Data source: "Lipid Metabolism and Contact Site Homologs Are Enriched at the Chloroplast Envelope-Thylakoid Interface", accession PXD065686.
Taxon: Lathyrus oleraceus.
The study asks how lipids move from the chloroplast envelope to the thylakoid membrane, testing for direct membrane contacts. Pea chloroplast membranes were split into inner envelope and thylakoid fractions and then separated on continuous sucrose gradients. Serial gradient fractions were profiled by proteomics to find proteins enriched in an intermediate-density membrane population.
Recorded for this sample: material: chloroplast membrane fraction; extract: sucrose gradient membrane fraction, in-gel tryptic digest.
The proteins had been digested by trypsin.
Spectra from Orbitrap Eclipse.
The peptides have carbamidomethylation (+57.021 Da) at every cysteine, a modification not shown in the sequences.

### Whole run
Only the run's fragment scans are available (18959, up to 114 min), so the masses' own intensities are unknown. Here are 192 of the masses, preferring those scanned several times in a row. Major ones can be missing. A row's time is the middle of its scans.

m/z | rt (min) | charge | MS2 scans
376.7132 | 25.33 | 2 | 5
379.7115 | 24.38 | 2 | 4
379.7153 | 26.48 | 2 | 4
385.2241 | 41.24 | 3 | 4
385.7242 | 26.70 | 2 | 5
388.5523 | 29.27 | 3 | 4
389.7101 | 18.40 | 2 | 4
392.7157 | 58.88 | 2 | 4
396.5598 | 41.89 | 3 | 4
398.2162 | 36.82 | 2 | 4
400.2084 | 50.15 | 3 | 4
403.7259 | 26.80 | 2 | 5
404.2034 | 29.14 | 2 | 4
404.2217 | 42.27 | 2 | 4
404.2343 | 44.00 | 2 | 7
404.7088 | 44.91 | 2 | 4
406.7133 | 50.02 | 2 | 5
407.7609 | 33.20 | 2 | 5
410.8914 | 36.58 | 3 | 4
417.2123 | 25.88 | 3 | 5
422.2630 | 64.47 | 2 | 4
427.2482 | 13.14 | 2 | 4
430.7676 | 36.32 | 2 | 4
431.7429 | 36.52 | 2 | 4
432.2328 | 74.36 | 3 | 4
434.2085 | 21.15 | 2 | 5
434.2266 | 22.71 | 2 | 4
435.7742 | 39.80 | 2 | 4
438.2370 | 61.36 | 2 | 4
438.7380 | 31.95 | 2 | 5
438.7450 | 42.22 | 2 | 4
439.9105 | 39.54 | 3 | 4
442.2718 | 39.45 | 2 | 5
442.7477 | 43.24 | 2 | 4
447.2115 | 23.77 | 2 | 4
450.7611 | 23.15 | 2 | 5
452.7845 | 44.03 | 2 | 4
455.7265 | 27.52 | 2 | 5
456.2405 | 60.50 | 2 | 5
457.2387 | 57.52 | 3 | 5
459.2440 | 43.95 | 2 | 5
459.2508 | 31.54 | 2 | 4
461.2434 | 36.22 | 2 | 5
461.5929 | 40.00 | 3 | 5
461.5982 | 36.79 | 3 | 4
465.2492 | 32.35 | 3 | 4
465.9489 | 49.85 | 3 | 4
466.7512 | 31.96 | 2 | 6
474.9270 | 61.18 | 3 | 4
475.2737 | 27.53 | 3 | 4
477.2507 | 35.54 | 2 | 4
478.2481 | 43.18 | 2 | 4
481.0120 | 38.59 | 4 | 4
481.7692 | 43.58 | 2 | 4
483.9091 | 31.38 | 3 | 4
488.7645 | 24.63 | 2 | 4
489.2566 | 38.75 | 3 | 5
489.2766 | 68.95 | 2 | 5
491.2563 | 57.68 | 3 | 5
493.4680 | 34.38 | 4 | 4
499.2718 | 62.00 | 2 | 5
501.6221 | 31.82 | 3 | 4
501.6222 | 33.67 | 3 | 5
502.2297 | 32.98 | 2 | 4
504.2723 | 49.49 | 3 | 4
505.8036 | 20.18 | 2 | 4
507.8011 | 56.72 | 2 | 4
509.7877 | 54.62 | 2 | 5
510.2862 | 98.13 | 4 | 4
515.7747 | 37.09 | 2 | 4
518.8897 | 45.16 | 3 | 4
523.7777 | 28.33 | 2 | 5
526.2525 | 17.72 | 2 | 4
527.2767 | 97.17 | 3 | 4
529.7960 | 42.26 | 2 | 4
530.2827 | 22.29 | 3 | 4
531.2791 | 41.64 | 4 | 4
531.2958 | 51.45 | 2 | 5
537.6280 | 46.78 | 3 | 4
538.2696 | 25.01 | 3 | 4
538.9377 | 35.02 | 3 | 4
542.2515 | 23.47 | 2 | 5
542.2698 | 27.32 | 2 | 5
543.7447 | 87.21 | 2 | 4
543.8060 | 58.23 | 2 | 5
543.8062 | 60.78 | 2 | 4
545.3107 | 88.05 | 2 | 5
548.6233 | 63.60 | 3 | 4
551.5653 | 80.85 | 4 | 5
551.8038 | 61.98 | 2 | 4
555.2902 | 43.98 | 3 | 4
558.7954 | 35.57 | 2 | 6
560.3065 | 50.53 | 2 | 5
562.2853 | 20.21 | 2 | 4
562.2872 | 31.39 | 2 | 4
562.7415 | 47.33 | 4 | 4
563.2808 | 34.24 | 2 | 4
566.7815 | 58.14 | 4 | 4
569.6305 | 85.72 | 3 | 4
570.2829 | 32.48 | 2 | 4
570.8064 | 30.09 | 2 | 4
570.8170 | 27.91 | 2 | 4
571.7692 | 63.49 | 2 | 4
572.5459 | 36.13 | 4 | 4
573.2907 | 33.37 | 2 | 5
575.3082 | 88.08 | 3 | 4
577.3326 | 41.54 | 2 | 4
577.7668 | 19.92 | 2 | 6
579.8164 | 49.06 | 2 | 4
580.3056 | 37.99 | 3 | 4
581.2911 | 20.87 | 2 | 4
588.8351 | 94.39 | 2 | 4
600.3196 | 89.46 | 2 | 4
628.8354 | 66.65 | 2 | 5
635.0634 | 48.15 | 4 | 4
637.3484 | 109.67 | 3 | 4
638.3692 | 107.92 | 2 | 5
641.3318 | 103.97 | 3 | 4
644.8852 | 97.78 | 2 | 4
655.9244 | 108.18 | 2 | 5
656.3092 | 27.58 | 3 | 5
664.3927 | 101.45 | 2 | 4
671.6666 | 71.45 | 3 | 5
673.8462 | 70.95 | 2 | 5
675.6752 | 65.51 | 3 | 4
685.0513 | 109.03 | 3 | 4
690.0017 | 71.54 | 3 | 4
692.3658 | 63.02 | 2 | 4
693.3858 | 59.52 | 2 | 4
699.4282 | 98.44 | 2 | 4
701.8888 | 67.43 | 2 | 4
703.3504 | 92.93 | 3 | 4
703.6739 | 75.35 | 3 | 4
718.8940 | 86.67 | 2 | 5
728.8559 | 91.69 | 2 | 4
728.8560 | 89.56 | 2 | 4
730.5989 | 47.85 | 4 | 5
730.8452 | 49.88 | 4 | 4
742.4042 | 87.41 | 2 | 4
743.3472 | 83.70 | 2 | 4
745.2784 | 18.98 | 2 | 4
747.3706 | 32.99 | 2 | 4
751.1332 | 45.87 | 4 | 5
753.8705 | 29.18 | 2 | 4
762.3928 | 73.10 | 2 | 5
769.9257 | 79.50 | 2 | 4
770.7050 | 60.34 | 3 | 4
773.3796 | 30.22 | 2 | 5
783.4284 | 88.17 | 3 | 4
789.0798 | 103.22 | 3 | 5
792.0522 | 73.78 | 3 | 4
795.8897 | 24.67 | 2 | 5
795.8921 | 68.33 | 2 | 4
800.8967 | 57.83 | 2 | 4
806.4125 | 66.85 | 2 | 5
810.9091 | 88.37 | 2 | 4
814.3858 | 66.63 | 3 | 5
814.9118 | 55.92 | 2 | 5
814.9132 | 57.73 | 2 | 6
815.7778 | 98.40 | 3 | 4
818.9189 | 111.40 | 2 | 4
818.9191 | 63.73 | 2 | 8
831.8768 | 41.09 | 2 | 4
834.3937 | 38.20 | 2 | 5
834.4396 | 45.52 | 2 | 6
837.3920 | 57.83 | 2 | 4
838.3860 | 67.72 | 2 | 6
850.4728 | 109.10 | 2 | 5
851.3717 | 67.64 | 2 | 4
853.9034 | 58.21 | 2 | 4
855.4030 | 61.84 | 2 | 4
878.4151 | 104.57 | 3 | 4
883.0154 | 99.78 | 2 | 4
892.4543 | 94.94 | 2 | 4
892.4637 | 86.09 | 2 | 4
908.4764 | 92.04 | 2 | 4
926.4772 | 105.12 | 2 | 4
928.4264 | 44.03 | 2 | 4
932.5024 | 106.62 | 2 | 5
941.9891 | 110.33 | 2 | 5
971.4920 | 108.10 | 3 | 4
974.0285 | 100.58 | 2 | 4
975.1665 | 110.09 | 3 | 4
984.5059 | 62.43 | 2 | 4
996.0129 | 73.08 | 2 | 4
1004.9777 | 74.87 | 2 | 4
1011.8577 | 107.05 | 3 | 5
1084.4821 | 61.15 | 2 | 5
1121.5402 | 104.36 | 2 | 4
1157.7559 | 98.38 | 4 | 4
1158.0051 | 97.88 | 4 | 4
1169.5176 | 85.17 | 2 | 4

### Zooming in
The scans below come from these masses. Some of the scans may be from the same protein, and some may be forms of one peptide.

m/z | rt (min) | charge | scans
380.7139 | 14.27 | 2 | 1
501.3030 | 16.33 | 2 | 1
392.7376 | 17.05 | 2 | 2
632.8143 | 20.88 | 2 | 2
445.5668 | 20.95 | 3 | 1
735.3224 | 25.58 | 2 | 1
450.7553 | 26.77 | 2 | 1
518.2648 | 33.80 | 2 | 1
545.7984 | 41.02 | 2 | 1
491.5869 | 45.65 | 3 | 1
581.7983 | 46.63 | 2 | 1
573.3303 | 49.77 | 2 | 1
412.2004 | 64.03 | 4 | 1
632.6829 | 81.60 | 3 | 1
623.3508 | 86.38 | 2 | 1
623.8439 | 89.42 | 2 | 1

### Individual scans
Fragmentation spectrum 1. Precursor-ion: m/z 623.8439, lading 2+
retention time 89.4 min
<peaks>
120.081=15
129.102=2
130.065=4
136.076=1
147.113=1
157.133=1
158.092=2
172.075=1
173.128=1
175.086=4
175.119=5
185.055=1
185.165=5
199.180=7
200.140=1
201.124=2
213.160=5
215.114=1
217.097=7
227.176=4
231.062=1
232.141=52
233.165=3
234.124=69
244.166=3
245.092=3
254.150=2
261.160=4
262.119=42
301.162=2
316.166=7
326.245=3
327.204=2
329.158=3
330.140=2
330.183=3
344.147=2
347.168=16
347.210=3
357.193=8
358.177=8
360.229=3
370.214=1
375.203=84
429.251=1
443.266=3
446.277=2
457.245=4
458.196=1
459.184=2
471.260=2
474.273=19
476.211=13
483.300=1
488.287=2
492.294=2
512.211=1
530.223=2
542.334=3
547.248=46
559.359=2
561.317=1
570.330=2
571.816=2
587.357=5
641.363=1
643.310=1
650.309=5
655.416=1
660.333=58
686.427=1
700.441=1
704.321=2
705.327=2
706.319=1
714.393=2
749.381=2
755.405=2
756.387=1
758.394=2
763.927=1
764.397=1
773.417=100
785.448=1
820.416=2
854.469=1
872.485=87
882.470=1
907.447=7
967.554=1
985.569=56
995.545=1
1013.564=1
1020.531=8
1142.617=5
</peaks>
Fragment annotation: 175.119 is y1 +R | 232.141 is y2 +G | 347.168 is y3 +N[+0.9840] | 476.211 is y4 +E | 547.248 is y5 +A | 660.333 is y6 +L | 773.417 is y7 +L | 872.485 is y8 +V | 985.569 is y9 +L | 262.119 is b2 +NF | 375.203 is b3 +L | 474.273 is b4 +V | 587.357 is b5 +L | 700.441 is b6 +L | 158.092 is y1-NH3 | 215.114 is y2-NH3 | 329.158 is y3-H2O | 330.140 is y3-NH3 | 458.196 is y4-H2O | 459.184 is y4-NH3 | 530.223 is y5-NH3 | 643.310 is y6-NH3 | 755.405 is y7-H2O | 756.387 is y7-NH3 | 854.469 is y8-H2O | 967.554 is y9-H2O | 245.092 is b2-NH3 | 357.193 is b3-H2O | 358.177 is b3-NH3 | 457.245 is b4-NH3 | 570.330 is b5-NH3 | 234.124 is a2 | 347.210 is a3 | 446.277 is a4 | 559.359 is a5 | 185.165 is internal-LV-CO | 199.180 is internal-LL-CO | 213.160 is internal-LV | 227.176 is internal-LL | 233.165 is internal-FL-CO | 261.160 is internal-FL | 326.245 is internal-LVL | 360.229 is internal-FLV | 120.081 is F immonium
Possible identities: {"NFLVLLAEN[+0.9840]GR": "confident, 99%"}
From: ATP synthase subunit O, mitochondrial (KIW84_055786, A0A9D5AKD5)

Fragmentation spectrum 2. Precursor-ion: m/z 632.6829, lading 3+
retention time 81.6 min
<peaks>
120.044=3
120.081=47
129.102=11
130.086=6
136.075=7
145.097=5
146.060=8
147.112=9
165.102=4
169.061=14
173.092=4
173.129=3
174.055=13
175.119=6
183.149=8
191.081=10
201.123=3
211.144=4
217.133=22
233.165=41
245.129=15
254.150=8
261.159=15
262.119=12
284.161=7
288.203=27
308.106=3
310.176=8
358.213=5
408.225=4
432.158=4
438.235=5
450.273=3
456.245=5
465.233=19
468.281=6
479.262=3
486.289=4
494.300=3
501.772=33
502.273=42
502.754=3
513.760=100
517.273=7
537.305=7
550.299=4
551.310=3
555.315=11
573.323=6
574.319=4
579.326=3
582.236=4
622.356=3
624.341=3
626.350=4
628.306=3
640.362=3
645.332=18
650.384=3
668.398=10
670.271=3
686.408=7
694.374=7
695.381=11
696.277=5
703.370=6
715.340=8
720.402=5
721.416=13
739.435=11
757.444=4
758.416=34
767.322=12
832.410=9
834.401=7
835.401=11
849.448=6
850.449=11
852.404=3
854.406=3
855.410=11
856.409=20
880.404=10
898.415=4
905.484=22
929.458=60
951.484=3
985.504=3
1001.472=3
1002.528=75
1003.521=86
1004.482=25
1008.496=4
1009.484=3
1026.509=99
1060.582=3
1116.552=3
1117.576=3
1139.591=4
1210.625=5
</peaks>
Fragment annotation: 147.112 is y1 +K | 574.319 is y5 | 703.370 is y6 +E | 832.410 is y7 +E | 929.458 is y8 +P | 465.233 is y8(2+) | 1026.509 is y9 +P | 513.760 is y9(2+) | 1139.591 is y10 +L | 1210.625 is y11 +A | 173.092 is b2 +AT | 573.323 is b6 | 686.408 is b7 +I | 757.444 is b8 +A | 129.102 is y1-H2O | 130.086 is y1-NH3 | 1008.496 is y9-H2O | 1009.484 is y9-NH3 | 254.150 is b3-H2O | 456.245 is b5-H2O | 555.315 is b6-H2O | 668.398 is b7-H2O | 739.435 is b8-H2O | 145.097 is a2 | 670.271 is internal-PEEENA
Possible identities: {"ATVTTVIALPPEEENALK": "confident, 99%"}
From: ATP synthase subunit O, mitochondrial (KIW84_055786, A0A9D5AKD5)
Likely interfering peptide: FLFCAEAIYK, 2+, precursor 631.32. Ions: 261.159 is b2 | 310.176 is y2 | 408.225 is b3 | 494.300 is y4 | 694.374 is y6 | 854.406 is y7 | 1001.472 is y8

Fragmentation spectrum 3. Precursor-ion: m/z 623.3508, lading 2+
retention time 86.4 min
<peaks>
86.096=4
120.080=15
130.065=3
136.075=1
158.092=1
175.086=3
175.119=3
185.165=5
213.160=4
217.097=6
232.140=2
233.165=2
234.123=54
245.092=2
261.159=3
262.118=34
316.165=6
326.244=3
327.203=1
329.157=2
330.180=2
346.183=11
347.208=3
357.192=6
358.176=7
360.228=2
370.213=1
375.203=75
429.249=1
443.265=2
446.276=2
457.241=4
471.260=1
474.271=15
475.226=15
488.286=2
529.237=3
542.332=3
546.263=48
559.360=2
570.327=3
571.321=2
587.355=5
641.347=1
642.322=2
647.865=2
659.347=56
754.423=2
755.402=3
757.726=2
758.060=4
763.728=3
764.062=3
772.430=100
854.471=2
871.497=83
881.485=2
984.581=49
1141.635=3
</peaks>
Compared with scan 1, this peptide measures about 0.99 Da lighter. Recurring here: scan 1's b2, b3, b4, b5, y1 and y2. Shifted by that mass: that scan's y3 to 346.183, y4 to 475.226, y5 to 546.263, y6 to 659.347, y7 to 772.430.
Fragment annotation: 175.119 is y1 +R | 232.140 is y2 +G | 346.183 is y3 +N | 475.226 is y4 +E | 546.263 is y5 +A | 659.347 is y6 +L | 330.180 is y6(2+) | 772.430 is y7 +L | 871.497 is y8 +V | 984.581 is y9 +L | 262.118 is b2 +NF | 375.203 is b3 +L | 474.271 is b4 +V | 587.355 is b5 +L | 158.092 is y1-NH3 | 329.157 is y3-NH3 | 529.237 is y5-NH3 | 642.322 is y6-NH3 | 754.423 is y7-H2O | 755.402 is y7-NH3 | 854.471 is y8-NH3 | 245.092 is b2-NH3 | 357.192 is b3-H2O | 358.176 is b3-NH3 | 457.241 is b4-NH3 | 570.327 is b5-NH3 | 234.123 is a2 | 347.208 is a3 | 446.276 is a4 | 559.360 is a5 | 185.165 is internal-LV-CO | 213.160 is internal-LV | 233.165 is internal-FL-CO | 261.159 is internal-FL | 326.244 is internal-LVL | 360.228 is internal-FLV | 86.096 is L/I immonium | 120.080 is F immonium
Possible identities: {"NFLVLLAENGR": "confident, 99%"}
From: ATP synthase subunit O, mitochondrial (KIW84_055786, A0A9D5AKD5)

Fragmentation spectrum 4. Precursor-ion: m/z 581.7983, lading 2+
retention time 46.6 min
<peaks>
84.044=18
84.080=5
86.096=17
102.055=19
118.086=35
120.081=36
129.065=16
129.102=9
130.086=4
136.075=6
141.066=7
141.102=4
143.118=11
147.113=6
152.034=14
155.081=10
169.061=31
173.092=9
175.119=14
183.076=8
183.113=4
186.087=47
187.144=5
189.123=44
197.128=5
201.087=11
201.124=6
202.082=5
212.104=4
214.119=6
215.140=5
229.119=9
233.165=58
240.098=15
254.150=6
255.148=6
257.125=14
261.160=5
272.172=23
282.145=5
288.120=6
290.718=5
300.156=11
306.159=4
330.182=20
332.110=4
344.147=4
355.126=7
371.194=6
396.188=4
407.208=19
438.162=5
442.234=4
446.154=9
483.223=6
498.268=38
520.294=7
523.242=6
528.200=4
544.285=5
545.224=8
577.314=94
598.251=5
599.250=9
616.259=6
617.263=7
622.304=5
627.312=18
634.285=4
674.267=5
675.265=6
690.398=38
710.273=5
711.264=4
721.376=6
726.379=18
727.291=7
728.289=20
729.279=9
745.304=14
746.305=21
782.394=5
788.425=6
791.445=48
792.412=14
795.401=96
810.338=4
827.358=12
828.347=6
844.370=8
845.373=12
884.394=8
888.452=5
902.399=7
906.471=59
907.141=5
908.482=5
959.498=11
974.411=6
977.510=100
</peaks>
Fragment annotation: 175.119 is y1 +R | 306.159 is y2 +M | 407.208 is y3 +T | 520.294 is y4 +I | 577.314 is y5 +G | 690.398 is y6 +I | 791.445 is y7 +T | 906.471 is y8 +D | 977.510 is y9 +A | 186.087 is b2 +GQ | 257.125 is b3 +A | 959.498 is y9-H2O | 544.285 is y10-H2O(2+) | 169.061 is b2-NH3 | 240.098 is b3-NH3 | 355.126 is b4-NH3 | 288.120 is internal-ADT | 84.044 is Q-NH3 immonium | 86.096 is L/I immonium
Possible identities: {"GQADTIGITMR": "confident, 99%"}
From: DNA-directed RNA polymerase subunit alpha (rpoA, P13911)
Likely interfering peptide: EAVNSDEVEAV, 2+, precursor 581.27. Ions: 118.086 is y1 | 189.123 is y2 | 201.087 is b2 | 300.156 is b3 | 616.259 is b6 | 745.304 is b7 | 844.370 is b8

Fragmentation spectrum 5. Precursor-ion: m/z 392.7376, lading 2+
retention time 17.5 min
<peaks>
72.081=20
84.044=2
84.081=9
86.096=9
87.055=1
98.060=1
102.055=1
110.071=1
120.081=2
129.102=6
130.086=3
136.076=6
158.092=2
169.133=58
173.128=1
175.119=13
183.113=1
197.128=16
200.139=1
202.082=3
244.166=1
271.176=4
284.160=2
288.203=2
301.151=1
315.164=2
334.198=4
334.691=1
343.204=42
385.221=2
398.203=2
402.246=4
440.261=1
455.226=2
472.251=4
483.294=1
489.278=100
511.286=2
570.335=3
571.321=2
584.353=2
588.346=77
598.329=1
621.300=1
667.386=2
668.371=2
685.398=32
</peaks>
Fragment annotation: 175.119 is y1 +R | 288.203 is y2 +I | 402.246 is y3 +N | 489.278 is y4 +S | 588.346 is y5 +V | 685.398 is y6 +P | 343.204 is y6(2+) | 197.128 is b2 +VP | 158.092 is y1-NH3 | 271.176 is y2-NH3 | 385.221 is y3-NH3 | 472.251 is y4-NH3 | 570.335 is y5-H2O | 571.321 is y5-NH3 | 667.386 is y6-H2O | 668.371 is y6-NH3 | 334.198 is y6-H2O(2+) | 334.691 is y6-NH3(2+) | 169.133 is a2 | 202.082 is internal-SN | 284.160 is internal-PVS | 301.151 is internal-VSN | 315.164 is internal-SNI | 398.203 is internal-PVSN | 511.286 is internal-PVSNI | 72.081 is V immonium | 86.096 is L/I immonium | 87.055 is N immonium
Possible identities: {"VPVSNIR": "confident, 99%"}
From: Translation factor GUF1 homolog, chloroplastic (KIW84_051871, A0A9D4WN80)

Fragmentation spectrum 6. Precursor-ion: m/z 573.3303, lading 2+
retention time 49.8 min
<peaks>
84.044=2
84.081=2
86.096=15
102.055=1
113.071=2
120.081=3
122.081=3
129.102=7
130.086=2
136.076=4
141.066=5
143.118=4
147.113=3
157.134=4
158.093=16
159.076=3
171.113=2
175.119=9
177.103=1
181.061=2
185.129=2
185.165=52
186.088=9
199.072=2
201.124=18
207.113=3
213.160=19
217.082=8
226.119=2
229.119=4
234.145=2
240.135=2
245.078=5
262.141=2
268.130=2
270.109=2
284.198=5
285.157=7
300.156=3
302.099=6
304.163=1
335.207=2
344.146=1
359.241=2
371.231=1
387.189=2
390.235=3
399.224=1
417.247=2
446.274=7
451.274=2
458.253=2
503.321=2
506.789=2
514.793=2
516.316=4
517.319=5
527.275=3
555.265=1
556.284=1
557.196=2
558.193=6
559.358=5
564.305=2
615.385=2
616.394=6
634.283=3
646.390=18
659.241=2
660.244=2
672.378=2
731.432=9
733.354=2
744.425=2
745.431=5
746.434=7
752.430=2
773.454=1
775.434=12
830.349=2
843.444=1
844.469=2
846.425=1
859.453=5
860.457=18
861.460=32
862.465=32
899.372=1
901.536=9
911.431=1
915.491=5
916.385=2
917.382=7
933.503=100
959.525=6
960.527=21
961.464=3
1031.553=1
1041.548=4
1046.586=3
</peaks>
Fragment annotation: 175.119 is y1 +R | 359.241 is y3 +AI | 446.274 is y4 +S | 559.358 is y5 +L | 646.390 is y6 +S | 775.434 is y7 +E | 862.465 is y8 +S | 933.503 is y9 +A | 1046.586 is y10 +I | 213.160 is b2 +VI | 284.198 is b3 +A | 371.231 is b4 +S | 158.093 is y1-NH3 | 915.491 is y9-H2O | 458.253 is y9-H2O(2+) | 514.793 is y10-H2O(2+) | 185.165 is a2 | 141.066 is internal-AS-H2O | 157.134 is internal-IA-CO | 159.076 is internal-AS | 185.129 is internal-IA | 199.072 is internal-SE-H2O | 201.124 is internal-SL | 217.082 is internal-SE | 84.044 is E-H2O immonium | 86.096 is L/I immonium | 102.055 is E immonium
Possible identities: {"VIASESLSAIR": "confident, 99%"}
From: Translation factor GUF1 homolog, chloroplastic (KIW84_051871, A0A9D4WN80)
Likely interfering peptide: NAVDEVVLER, 2+, precursor 572.30. Ions: 186.088 is b2 | 285.157 is b3 | 304.163 is y2 | 417.247 is y3 | 516.316 is y4 | 615.385 is y5 | 744.425 is y6 | 859.453 is y7

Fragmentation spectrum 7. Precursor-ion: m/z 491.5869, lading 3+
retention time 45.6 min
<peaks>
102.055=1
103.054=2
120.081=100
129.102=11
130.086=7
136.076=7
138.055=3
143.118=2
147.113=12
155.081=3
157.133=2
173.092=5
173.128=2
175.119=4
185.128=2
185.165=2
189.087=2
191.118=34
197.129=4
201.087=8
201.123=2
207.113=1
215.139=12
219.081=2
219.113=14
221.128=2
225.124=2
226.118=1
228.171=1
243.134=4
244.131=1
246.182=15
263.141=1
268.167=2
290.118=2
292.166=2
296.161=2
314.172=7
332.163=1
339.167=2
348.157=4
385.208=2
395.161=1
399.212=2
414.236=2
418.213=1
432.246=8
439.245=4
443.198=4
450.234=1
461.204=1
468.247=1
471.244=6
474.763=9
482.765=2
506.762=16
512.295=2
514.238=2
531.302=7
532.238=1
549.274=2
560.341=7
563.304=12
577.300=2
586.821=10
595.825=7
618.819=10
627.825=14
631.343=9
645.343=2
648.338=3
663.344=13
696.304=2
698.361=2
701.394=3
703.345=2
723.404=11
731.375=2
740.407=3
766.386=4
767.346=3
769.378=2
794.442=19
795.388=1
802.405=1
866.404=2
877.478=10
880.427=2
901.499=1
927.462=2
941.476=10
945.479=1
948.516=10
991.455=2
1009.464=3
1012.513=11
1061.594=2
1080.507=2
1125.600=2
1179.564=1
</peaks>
Fragment annotation: 147.113 is y1 +K | 246.182 is y2 +V | 432.246 is y4 +GE | 560.341 is y5 +K | 723.404 is y6 +Y | 794.442 is y7 +A | 941.476 is y8 +M[+15.9949] | 471.244 is y8(2+) | 1012.513 is y9 +A | 506.762 is y9(2+) | 1125.600 is y10 +L | 563.304 is y10(2+) | 627.825 is y11(2+) +E | 663.344 is y12(2+) +A | 219.113 is b2 +FA | 348.157 is b3 +E | 129.102 is y1-H2O | 130.086 is y1-NH3 | 228.171 is y2-H2O | 414.236 is y4-H2O | 877.478 is y8-CH4SO | 439.245 is y8-CH4SO(2+) | 948.516 is y9-CH4SO | 474.763 is y9-CH4SO(2+) | 1061.594 is y10-CH4SO | 531.302 is y10-CH4SO(2+) | 595.825 is y11-CH4SO(2+) | 618.819 is y11-H2O(2+) | 631.343 is y12-CH4SO(2+) | 191.118 is a2 | 157.133 is internal-LA-CO | 173.092 is internal-AE-CO | 185.128 is internal-LA | 201.087 is internal-AE | 215.139 is internal-EL-CO | 219.081 is internal-AM[+15.9949] | 225.124 is internal-EL-H2O | 243.134 is internal-EL | 290.118 is internal-AM[+15.9949]A | 292.166 is internal-YK | 296.161 is internal-AEL-H2O | 314.172 is internal-AEL | 332.163 is internal-LAM[+15.9949] | 385.208 is internal-AELA | 461.204 is internal-ELAM[+15.9949] | 102.055 is E immonium | 120.081 is F immonium | 136.076 is Y immonium
Possible identities: {"FAELAM[+15.9949]AYKGEVK": "confident, 99%"}
From: ATP synthase subunit O, mitochondrial (KIW84_055786, A0A9D5AKD5)

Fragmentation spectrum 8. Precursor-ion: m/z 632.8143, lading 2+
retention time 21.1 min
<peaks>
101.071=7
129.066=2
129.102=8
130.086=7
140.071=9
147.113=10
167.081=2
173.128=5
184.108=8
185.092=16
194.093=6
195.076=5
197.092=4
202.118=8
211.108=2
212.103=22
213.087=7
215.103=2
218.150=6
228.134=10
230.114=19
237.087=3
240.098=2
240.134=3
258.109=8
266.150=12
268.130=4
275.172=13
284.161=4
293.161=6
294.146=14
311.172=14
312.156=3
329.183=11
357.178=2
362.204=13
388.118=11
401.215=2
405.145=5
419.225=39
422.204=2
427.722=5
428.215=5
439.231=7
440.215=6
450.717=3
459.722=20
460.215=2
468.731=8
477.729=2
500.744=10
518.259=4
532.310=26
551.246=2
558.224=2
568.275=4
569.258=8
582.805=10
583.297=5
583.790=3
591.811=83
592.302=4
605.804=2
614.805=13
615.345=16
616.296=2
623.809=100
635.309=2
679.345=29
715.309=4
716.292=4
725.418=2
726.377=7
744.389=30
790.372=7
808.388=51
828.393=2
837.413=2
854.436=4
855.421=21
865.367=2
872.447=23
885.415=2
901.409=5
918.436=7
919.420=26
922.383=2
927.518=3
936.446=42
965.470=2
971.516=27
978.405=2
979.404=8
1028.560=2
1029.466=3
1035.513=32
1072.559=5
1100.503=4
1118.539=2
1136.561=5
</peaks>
Fragment annotation: 147.113 is y1 +K | 218.150 is y2 +A | 275.172 is y3 +G | 362.204 is y4 +S | 419.225 is y5 +G | 532.310 is y6 +L | 679.345 is y7 +M[+15.9949] | 808.388 is y8 +E | 936.446 is y9 +Q | 468.731 is y9(2+) | 1035.513 is y10 +V | 518.259 is y10(2+) | 1136.561 is y11 +T | 230.114 is b2 +QT | 329.183 is b3 +V | 129.102 is y1-H2O | 130.086 is y1-NH3 | 401.215 is y5-H2O | 615.345 is y7-CH4SO | 744.389 is y8-CH4SO | 790.372 is y8-H2O | 872.447 is y9-CH4SO | 918.436 is y9-H2O | 919.420 is y9-NH3 | 459.722 is y9-H2O(2+) | 460.215 is y9-NH3(2+) | 971.516 is y10-CH4SO | 1072.559 is y11-CH4SO | 212.103 is b2-H2O | 213.087 is b2-NH3 | 311.172 is b3-H2O | 312.156 is b3-NH3 | 439.231 is b4-H2O | 440.215 is b4-NH3 | 568.275 is b5-H2O | 569.258 is b5-NH3 | 715.309 is b6-H2O | 716.292 is b6-NH3 | 828.393 is b7-H2O | 885.415 is b8-H2O | 1029.466 is b10-H2O | 1100.503 is b11-H2O | 101.071 is a1 | 202.118 is a2 | 623.809 is precursor-H2O(2+) | 129.066 is internal-GA | 228.134 is internal-VQ | 240.098 is internal-QE-H2O | 258.109 is internal-QE | 357.178 is internal-VQE | 405.145 is internal-QEM[+15.9949]
Possible identities: {"QTVQEM[+15.9949]LGSGAK": "confident, 99%"}
From: ATP synthase subunit O, mitochondrial (KIW84_055786, A0A9D5AKD5)

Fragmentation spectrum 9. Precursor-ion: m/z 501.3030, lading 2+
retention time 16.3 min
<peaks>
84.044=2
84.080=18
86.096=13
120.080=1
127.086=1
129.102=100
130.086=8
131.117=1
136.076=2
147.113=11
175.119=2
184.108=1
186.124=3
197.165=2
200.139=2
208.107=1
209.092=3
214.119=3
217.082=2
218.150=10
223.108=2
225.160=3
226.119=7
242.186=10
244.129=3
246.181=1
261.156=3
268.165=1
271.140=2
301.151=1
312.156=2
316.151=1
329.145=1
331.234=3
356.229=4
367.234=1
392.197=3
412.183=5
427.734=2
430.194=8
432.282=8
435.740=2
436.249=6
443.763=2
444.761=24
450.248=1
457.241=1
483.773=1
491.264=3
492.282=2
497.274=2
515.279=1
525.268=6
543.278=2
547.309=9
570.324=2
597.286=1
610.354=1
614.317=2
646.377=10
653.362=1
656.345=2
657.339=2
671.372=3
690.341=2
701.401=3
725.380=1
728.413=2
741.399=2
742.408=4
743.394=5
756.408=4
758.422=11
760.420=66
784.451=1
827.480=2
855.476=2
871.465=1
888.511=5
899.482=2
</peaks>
Fragment annotation: 147.113 is y1 +K | 218.150 is y2 +A | 331.234 is y3 +I | 432.282 is y4 +T | 547.309 is y5 +D | 646.377 is y6 +V | 760.420 is y7 +N | 888.511 is y8 +K | 444.761 is y8(2+) | 242.186 is b2 +LK | 356.229 is b3 +N | 570.324 is b5 +VD | 671.372 is b6 +T | 784.451 is b7 +I | 129.102 is y1-H2O | 130.086 is y1-NH3 | 200.139 is y2-H2O | 742.408 is y7-H2O | 743.394 is y7-NH3 | 436.249 is y8-NH3(2+) | 225.160 is b2-NH3 | 653.362 is b6-H2O | 186.124 is internal-NV-CO | 214.119 is internal-NV | 217.082 is internal-DT | 316.151 is internal-VDT | 329.145 is internal-NVD | 430.194 is internal-NVDT | 457.241 is internal-KNVD | 84.080 is K-NH3 immonium | 86.096 is L/I immonium
Possible identities: {"LKNVDTIAK": "confident, 99%"}
From: ATP synthase subunit O, mitochondrial (KIW84_055786, A0A9D5AKD5)

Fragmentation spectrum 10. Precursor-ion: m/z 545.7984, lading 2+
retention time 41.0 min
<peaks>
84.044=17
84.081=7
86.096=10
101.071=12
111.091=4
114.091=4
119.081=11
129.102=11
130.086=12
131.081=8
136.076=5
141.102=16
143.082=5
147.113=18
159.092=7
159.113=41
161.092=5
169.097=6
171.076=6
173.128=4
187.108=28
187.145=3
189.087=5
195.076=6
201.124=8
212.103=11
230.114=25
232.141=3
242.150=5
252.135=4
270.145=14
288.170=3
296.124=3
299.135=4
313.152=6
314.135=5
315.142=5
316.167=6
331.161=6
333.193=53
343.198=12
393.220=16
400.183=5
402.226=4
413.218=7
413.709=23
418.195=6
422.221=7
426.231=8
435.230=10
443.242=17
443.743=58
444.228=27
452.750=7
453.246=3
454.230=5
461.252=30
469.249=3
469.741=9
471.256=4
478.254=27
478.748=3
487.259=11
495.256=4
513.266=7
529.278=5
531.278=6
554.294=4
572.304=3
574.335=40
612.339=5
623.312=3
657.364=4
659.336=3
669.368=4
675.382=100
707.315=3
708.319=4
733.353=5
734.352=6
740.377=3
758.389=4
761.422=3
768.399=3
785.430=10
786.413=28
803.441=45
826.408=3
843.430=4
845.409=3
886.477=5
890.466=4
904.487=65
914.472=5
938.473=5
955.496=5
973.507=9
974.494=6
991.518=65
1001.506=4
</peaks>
Fragment annotation: 147.113 is y1 +K | 333.193 is y2 +W | 461.252 is y3 +Q | 574.335 is y4 +L | 675.382 is y5 +T | 803.441 is y6 +Q | 402.226 is y6(2+) | 904.487 is y7 +T | 452.750 is y7(2+) | 991.518 is y8 +S | 187.108 is b2 +VS | 129.102 is y1-H2O | 130.086 is y1-NH3 | 316.167 is y2-NH3 | 443.242 is y3-H2O | 444.228 is y3-NH3 | 785.430 is y6-H2O | 786.413 is y6-NH3 | 393.220 is y6-H2O(2+) | 886.477 is y7-H2O | 443.743 is y7-H2O(2+) | 973.507 is y8-H2O | 974.494 is y8-NH3 | 487.259 is y8-H2O(2+) | 169.097 is b2-H2O | 270.145 is b3-H2O | 612.339 is b6-H2O | 159.113 is a2 | 161.092 is internal-ST-CO | 171.076 is internal-ST-H2O | 189.087 is internal-ST | 212.103 is internal-TQ-H2O | 230.114 is internal-TQ | 242.150 is internal-LQ | 313.152 is internal-TQT-H2O | 331.161 is internal-TQT | 343.198 is internal-QTL | 418.195 is internal-STQT | 471.256 is internal-QTLQ | 529.278 is internal-TLQW | 84.044 is Q-NH3 immonium | 84.081 is K-NH3 immonium | 86.096 is L/I immonium | 101.071 is Q immonium | 159.092 is W immonium
Possible identities: {"VSTQTLQWK": "confident, 99%"}
From: DNA-directed RNA polymerase subunit alpha (rpoA, P13911)

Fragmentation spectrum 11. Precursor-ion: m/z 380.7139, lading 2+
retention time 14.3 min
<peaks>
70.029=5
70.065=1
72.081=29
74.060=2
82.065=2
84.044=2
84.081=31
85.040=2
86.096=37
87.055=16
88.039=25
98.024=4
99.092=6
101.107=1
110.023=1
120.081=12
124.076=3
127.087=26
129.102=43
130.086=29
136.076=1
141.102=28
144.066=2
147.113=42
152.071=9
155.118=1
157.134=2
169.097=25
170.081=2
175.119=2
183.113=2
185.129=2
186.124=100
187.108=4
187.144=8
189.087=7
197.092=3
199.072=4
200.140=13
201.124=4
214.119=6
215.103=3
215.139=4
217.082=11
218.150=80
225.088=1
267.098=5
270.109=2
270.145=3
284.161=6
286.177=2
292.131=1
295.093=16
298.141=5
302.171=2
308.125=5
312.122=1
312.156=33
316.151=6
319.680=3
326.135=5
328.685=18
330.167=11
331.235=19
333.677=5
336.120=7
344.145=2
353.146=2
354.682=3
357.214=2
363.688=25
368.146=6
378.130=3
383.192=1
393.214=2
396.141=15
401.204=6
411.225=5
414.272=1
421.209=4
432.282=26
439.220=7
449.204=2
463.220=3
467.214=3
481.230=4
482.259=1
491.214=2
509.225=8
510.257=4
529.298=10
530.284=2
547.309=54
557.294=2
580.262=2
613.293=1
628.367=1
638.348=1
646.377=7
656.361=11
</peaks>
Compared with scan 9, the neutral mass is about 241.18 Da lighter. The peaks in common include that scan's y1, y2, y3, y4, y5 and y6.
Fragment annotation: 147.113 is y1 +K | 218.150 is y2 +A | 331.235 is y3 +I | 432.282 is y4 +T | 547.309 is y5 +D | 646.377 is y6 +V | 214.119 is b2 +NV | 129.102 is y1-H2O | 130.086 is y1-NH3 | 200.140 is y2-H2O | 201.124 is y2-NH3 | 414.272 is y4-H2O | 529.298 is y5-H2O | 530.284 is y5-NH3 | 628.367 is y6-H2O | 197.092 is b2-NH3 | 312.122 is b3-NH3 | 87.055 is a1 | 186.124 is a2 | 157.134 is internal-IA-CO | 185.129 is internal-IA | 187.108 is internal-VD-CO | 187.144 is internal-TI-CO | 189.087 is internal-DT-CO | 199.072 is internal-DT-H2O | 215.103 is internal-VD | 215.139 is internal-TI | 217.082 is internal-DT | 286.177 is internal-TIA | 298.141 is internal-VDT-H2O | 312.156 is internal-DTI-H2O | 316.151 is internal-VDT | 330.167 is internal-DTI | 401.204 is internal-DTIA | 72.081 is V immonium | 74.060 is T immonium | 84.081 is K-NH3 immonium | 86.096 is L/I immonium | 88.039 is D immonium | 101.107 is K immonium
Possible identities: {"NVDTIAK": "confident, 99%"}
From: ATP synthase subunit O, mitochondrial (KIW84_055786, A0A9D5AKD5)

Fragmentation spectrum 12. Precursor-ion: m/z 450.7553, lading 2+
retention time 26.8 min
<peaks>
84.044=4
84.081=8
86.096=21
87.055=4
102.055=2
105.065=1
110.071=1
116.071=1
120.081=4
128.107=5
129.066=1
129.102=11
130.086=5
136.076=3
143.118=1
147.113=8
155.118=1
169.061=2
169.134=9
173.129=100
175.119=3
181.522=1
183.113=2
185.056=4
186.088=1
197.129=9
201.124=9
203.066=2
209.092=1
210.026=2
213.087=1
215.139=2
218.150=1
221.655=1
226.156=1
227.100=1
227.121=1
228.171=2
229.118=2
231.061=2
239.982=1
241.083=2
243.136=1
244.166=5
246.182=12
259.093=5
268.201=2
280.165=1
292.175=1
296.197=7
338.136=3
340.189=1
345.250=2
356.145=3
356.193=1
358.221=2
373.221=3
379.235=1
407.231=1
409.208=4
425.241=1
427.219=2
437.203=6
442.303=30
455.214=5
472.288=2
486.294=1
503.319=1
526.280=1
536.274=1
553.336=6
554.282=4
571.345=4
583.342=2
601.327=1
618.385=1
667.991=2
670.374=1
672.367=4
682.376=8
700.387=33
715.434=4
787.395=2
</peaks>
Fragment annotation: 147.113 is y1 +K | 246.182 is y2 +V | 345.250 is y3 +V | 442.303 is y4 +P | 221.655 is y4(2+) | 571.345 is y5 +E | 700.387 is y6 +E | 201.124 is b2 +SI | 129.102 is y1-H2O | 130.086 is y1-NH3 | 228.171 is y2-H2O | 553.336 is y5-H2O | 682.376 is y6-H2O | 183.113 is b2-H2O | 173.129 is a2 | 169.134 is internal-PV-CO | 197.129 is internal-PV | 215.139 is internal-IE-CO | 241.083 is internal-EE-H2O | 243.136 is internal-IE | 259.093 is internal-EE | 296.197 is internal-PVV | 338.136 is internal-EEP-H2O | 356.145 is internal-EEP | 425.241 is internal-EPVV | 455.214 is internal-EEPV | 84.044 is E-H2O immonium | 84.081 is K-NH3 immonium | 86.096 is L/I immonium | 102.055 is E immonium
Possible identities: {"SIEEPVVK": "confident, 99%"}
From: Translation factor GUF1 homolog, chloroplastic (KIW84_051871, A0A9D4WN80)

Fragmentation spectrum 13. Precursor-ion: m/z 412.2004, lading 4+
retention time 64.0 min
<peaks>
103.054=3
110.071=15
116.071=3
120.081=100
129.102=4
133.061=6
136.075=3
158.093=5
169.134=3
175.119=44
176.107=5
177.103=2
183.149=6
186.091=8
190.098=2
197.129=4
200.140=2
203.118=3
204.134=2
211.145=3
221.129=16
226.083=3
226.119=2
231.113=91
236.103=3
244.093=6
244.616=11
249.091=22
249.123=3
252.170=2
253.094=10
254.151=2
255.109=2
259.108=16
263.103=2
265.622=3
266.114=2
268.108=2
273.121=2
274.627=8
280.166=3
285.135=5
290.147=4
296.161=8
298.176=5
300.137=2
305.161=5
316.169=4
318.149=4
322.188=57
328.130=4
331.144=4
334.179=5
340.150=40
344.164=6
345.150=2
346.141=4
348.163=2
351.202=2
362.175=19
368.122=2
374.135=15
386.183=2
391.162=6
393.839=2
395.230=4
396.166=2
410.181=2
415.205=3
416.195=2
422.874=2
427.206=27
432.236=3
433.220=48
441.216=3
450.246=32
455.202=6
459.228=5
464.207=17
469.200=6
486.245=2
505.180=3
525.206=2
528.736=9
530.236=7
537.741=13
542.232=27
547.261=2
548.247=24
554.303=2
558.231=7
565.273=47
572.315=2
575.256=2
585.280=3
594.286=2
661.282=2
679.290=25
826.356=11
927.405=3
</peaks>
Fragment annotation: 175.119 is y1 +R | 290.147 is y2 +D | 427.206 is y3 +H | 542.232 is y4 +D | 679.290 is y5 +H | 340.150 is y5(2+) | 826.356 is y6 +F | 927.405 is y7 +T | 464.207 is y7(2+) | 537.741 is y8(2+) +F | 594.286 is y9(2+) +L | 249.091 is b2 +M[+15.9949]T | 362.175 is b3 +L | 459.228 is b4 +P | 572.315 is b5 +L | 158.093 is y1-NH3 | 273.121 is y2-NH3 | 410.181 is y3-NH3 | 525.206 is y4-NH3 | 263.103 is y4-NH3(2+) | 661.282 is y5-H2O | 331.144 is y5-H2O(2+) | 455.202 is y7-H2O(2+) | 528.736 is y8-H2O(2+) | 585.280 is y9-H2O(2+) | 298.176 is b3-CH4SO | 344.164 is b3-H2O | 395.230 is b4-CH4SO | 441.216 is b4-H2O | 554.303 is b5-H2O | 334.179 is a3 | 183.149 is internal-LP-CO | 211.145 is internal-LP | 221.129 is internal-FT-CO | 231.113 is internal-FT-H2O | 249.123 is internal-FT | 253.094 is internal-HD | 285.135 is internal-FH | 368.122 is internal-DHD | 386.183 is internal-TFH | 505.180 is internal-HDHD | 110.071 is H immonium | 120.081 is F immonium
Possible identities: {"M[+15.9949]TLPLFTFHDHDR": "confident, 99%"}
From: DNA-directed RNA polymerase subunit alpha (rpoA, P13911)

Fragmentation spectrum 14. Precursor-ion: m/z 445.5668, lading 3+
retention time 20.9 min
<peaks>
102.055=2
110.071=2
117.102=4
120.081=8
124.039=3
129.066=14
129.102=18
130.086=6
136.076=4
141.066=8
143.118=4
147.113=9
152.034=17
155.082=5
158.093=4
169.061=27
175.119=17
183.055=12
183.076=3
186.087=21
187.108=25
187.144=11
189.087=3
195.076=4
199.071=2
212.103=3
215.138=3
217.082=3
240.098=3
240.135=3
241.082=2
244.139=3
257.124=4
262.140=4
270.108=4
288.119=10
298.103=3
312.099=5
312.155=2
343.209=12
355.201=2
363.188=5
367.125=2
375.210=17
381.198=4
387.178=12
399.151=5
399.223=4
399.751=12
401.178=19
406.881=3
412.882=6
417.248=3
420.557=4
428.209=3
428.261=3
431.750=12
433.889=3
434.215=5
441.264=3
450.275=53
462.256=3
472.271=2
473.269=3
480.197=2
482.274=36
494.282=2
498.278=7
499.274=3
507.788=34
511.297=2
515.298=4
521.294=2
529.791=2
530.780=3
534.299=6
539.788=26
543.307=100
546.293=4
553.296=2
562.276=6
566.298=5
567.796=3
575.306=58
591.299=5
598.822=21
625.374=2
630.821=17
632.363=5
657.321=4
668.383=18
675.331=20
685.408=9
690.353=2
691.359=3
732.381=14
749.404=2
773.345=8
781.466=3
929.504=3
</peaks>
Against scan 4, this peptide measures about 172.10 Da heavier. The peaks in common include that scan's b2, b3 and y1. Moved by the same mass: scan 4's y5 to 749.404 (y6 here).
Fragment annotation: 175.119 is y1 +R | 749.404 is y6 | 375.210 is y6(2+) | 431.750 is y7(2+) +I | 482.274 is y8(2+) +T | 539.788 is y9(2+) +D | 575.306 is y10(2+) +A | 186.087 is b2 +GQ | 257.124 is b3 +A | 562.276 is y4-NH3 | 685.408 is y6-CH4SO | 732.381 is y6-NH3 | 343.209 is y6-CH4SO(2+) | 399.751 is y7-CH4SO(2+) | 450.275 is y8-CH4SO(2+) | 473.269 is y8-H2O(2+) | 507.788 is y9-CH4SO(2+) | 530.780 is y9-H2O(2+) | 543.307 is y10-CH4SO(2+) | 566.298 is y10-H2O(2+) | 630.821 is y11-NH3(2+) | 169.061 is b2-NH3 | 240.098 is b3-NH3 | 158.093 is a2 | 270.108 is internal-ADT-H2O | 288.119 is internal-ADT
Possible identities: {"GQADTIGITM[+15.9949]RR": "confident, 99%"}
From: DNA-directed RNA polymerase subunit alpha (rpoA, P13911)

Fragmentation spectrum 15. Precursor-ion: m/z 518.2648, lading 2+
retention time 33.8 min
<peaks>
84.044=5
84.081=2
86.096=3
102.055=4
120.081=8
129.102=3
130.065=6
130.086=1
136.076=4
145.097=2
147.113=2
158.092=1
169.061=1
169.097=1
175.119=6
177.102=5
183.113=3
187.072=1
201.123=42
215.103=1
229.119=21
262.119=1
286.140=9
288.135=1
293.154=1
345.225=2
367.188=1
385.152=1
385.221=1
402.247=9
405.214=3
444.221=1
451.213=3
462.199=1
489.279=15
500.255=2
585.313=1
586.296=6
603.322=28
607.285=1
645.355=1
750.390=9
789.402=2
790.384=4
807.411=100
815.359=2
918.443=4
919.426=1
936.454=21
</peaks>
Fragment annotation: 175.119 is y1 +R | 345.225 is y3 +GL | 402.247 is y4 +G | 489.279 is y5 +S | 603.322 is y6 +N | 750.390 is y7 +F | 807.411 is y8 +G | 936.454 is y9 +E | 229.119 is b2 +VE | 286.140 is b3 +G | 158.092 is y1-NH3 | 385.221 is y4-NH3 | 585.313 is y6-H2O | 586.296 is y6-NH3 | 367.188 is y7-NH3(2+) | 789.402 is y8-H2O | 790.384 is y8-NH3 | 918.443 is y9-H2O | 919.426 is y9-NH3 | 201.123 is a2 | 169.061 is internal-EG-H2O | 187.072 is internal-EG | 262.119 is internal-FN | 84.044 is E-H2O immonium | 86.096 is L/I immonium | 102.055 is E immonium | 120.081 is F immonium
Possible identities: {"VEGFNSGGLR": "confident, 99%"}
From: S1 motif domain-containing protein (KIW84_052914, A0A9D4WRB1)

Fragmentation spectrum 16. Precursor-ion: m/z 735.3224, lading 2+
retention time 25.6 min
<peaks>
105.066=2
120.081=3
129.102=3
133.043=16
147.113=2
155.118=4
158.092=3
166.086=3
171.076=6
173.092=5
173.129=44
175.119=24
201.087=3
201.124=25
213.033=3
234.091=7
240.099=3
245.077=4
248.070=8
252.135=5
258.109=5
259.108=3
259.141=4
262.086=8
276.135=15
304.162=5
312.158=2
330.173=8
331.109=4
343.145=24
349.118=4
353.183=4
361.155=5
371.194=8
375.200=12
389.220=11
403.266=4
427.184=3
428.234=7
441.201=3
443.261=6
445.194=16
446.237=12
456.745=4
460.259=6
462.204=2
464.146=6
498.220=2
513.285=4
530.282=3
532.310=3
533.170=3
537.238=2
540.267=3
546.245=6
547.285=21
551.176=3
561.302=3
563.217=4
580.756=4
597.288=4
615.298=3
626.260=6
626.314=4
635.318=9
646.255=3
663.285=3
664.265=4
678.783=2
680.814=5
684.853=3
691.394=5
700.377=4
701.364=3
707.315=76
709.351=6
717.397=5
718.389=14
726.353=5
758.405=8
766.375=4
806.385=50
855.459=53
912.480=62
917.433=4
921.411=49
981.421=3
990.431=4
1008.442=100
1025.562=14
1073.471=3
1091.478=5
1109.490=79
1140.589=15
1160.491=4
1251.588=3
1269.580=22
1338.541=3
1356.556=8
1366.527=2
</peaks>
Fragment annotation: 175.119 is y1 +R | 304.162 is y2 +E | 375.200 is y3 +A | 446.237 is y4 +A | 547.285 is y5 +T | 707.315 is y6 +C | 806.385 is y7 +V | 921.411 is y8 +D | 1008.442 is y9 +S | 1109.490 is y10 +T | 1356.556 is y12 +SC | 678.783 is y12(2+) | 201.124 is b2 +LS | 361.155 is b3 +C | 462.204 is b4 +T | 664.265 is b6 +SD | 158.092 is y1-NH3 | 990.431 is y9-H2O | 1091.478 is y10-H2O | 546.245 is y10-H2O(2+) | 626.260 is y11-H2O(2+) | 1338.541 is y12-H2O | 343.145 is b3-H2O | 646.255 is b6-H2O | 173.129 is a2 | 173.092 is internal-TA | 201.087 is internal-AE | 234.091 is internal-CT-CO | 248.070 is internal-SC | 262.086 is internal-CT | 331.109 is internal-SCT-H2O | 349.118 is internal-SCT | 464.146 is internal-CTSD | 133.043 is C(cam) immonium
Possible identities: {"LSCTSDVCTAAER": "confident, 99%"}
From: Endoplasmic reticulum transmembrane protein (KIW84_010763, A0A9D4YNS5)
Likely interfering peptide: TVEDLGPPEEAGKK, 2+, precursor 735.38. Ions: 147.113 is y1 | 403.266 is y4 | 445.194 is b4 | 532.310 is y5 | 615.298 is b6 | 758.405 is y7 | 855.459 is y8 | 912.480 is y9 | 1025.562 is y10 | 1140.589 is y11

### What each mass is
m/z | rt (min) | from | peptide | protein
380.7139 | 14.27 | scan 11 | NVDTIAK | ATP synthase subunit O, mitochondrial (A0A9D5AKD5)
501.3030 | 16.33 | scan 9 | LKNVDTIAK | ATP synthase subunit O, mitochondrial (A0A9D5AKD5)
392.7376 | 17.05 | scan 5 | VPVSNIR | Translation factor GUF1 homolog, chloroplastic (A0A9D4WN80)
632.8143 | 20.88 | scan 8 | QTVQEM[+15.9949]LGSGAK | ATP synthase subunit O, mitochondrial (A0A9D5AKD5)
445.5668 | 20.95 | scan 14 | GQADTIGITM[+15.9949]RR | rpoA
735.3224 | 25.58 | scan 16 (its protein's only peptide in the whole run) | LSCTSDVCTAAER | Endoplasmic reticulum transmembrane protein (A0A9D4YNS5) (rests on one peptide)
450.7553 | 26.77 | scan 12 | SIEEPVVK | Translation factor GUF1 homolog, chloroplastic (A0A9D4WN80)
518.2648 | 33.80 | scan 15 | VEGFNSGGLR | S1 motif domain-containing protein (A0A9D4WRB1)
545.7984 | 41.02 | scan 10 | VSTQTLQWK | rpoA
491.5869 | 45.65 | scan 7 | FAELAM[+15.9949]AYKGEVK | ATP synthase subunit O, mitochondrial (A0A9D5AKD5)
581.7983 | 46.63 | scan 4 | GQADTIGITMR | rpoA
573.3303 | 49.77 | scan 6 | VIASESLSAIR | Translation factor GUF1 homolog, chloroplastic (A0A9D4WN80)
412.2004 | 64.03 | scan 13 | M[+15.9949]TLPLFTFHDHDR | rpoA
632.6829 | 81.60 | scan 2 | ATVTTVIALPPEEENALK | ATP synthase subunit O, mitochondrial (A0A9D5AKD5)
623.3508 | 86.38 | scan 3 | NFLVLLAENGR | ATP synthase subunit O, mitochondrial (A0A9D5AKD5)
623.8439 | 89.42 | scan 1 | NFLVLLAEN[+0.9840]GR | ATP synthase subunit O, mitochondrial (A0A9D5AKD5)

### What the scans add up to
- Scans 1, 2, 3, 7, 8, 9 and 11: 6 peptides of ATP synthase subunit O, mitochondrial (KIW84_055786, A0A9D5AKD5). These scans cover residues 134-153 and 155-197 of its 244 residues.
- Scans 4, 10, 13 and 14: 4 peptides of DNA-directed RNA polymerase subunit alpha (rpoA, P13911). These scans cover residues 8-16, 40-51 and 245-257 of its 334 residues.
- Scans 5, 6 and 12: 3 peptides of Translation factor GUF1 homolog, chloroplastic (KIW84_051871, A0A9D4WN80). These scans cover residues 90-96, 488-495 and 627-637 of its 690 residues.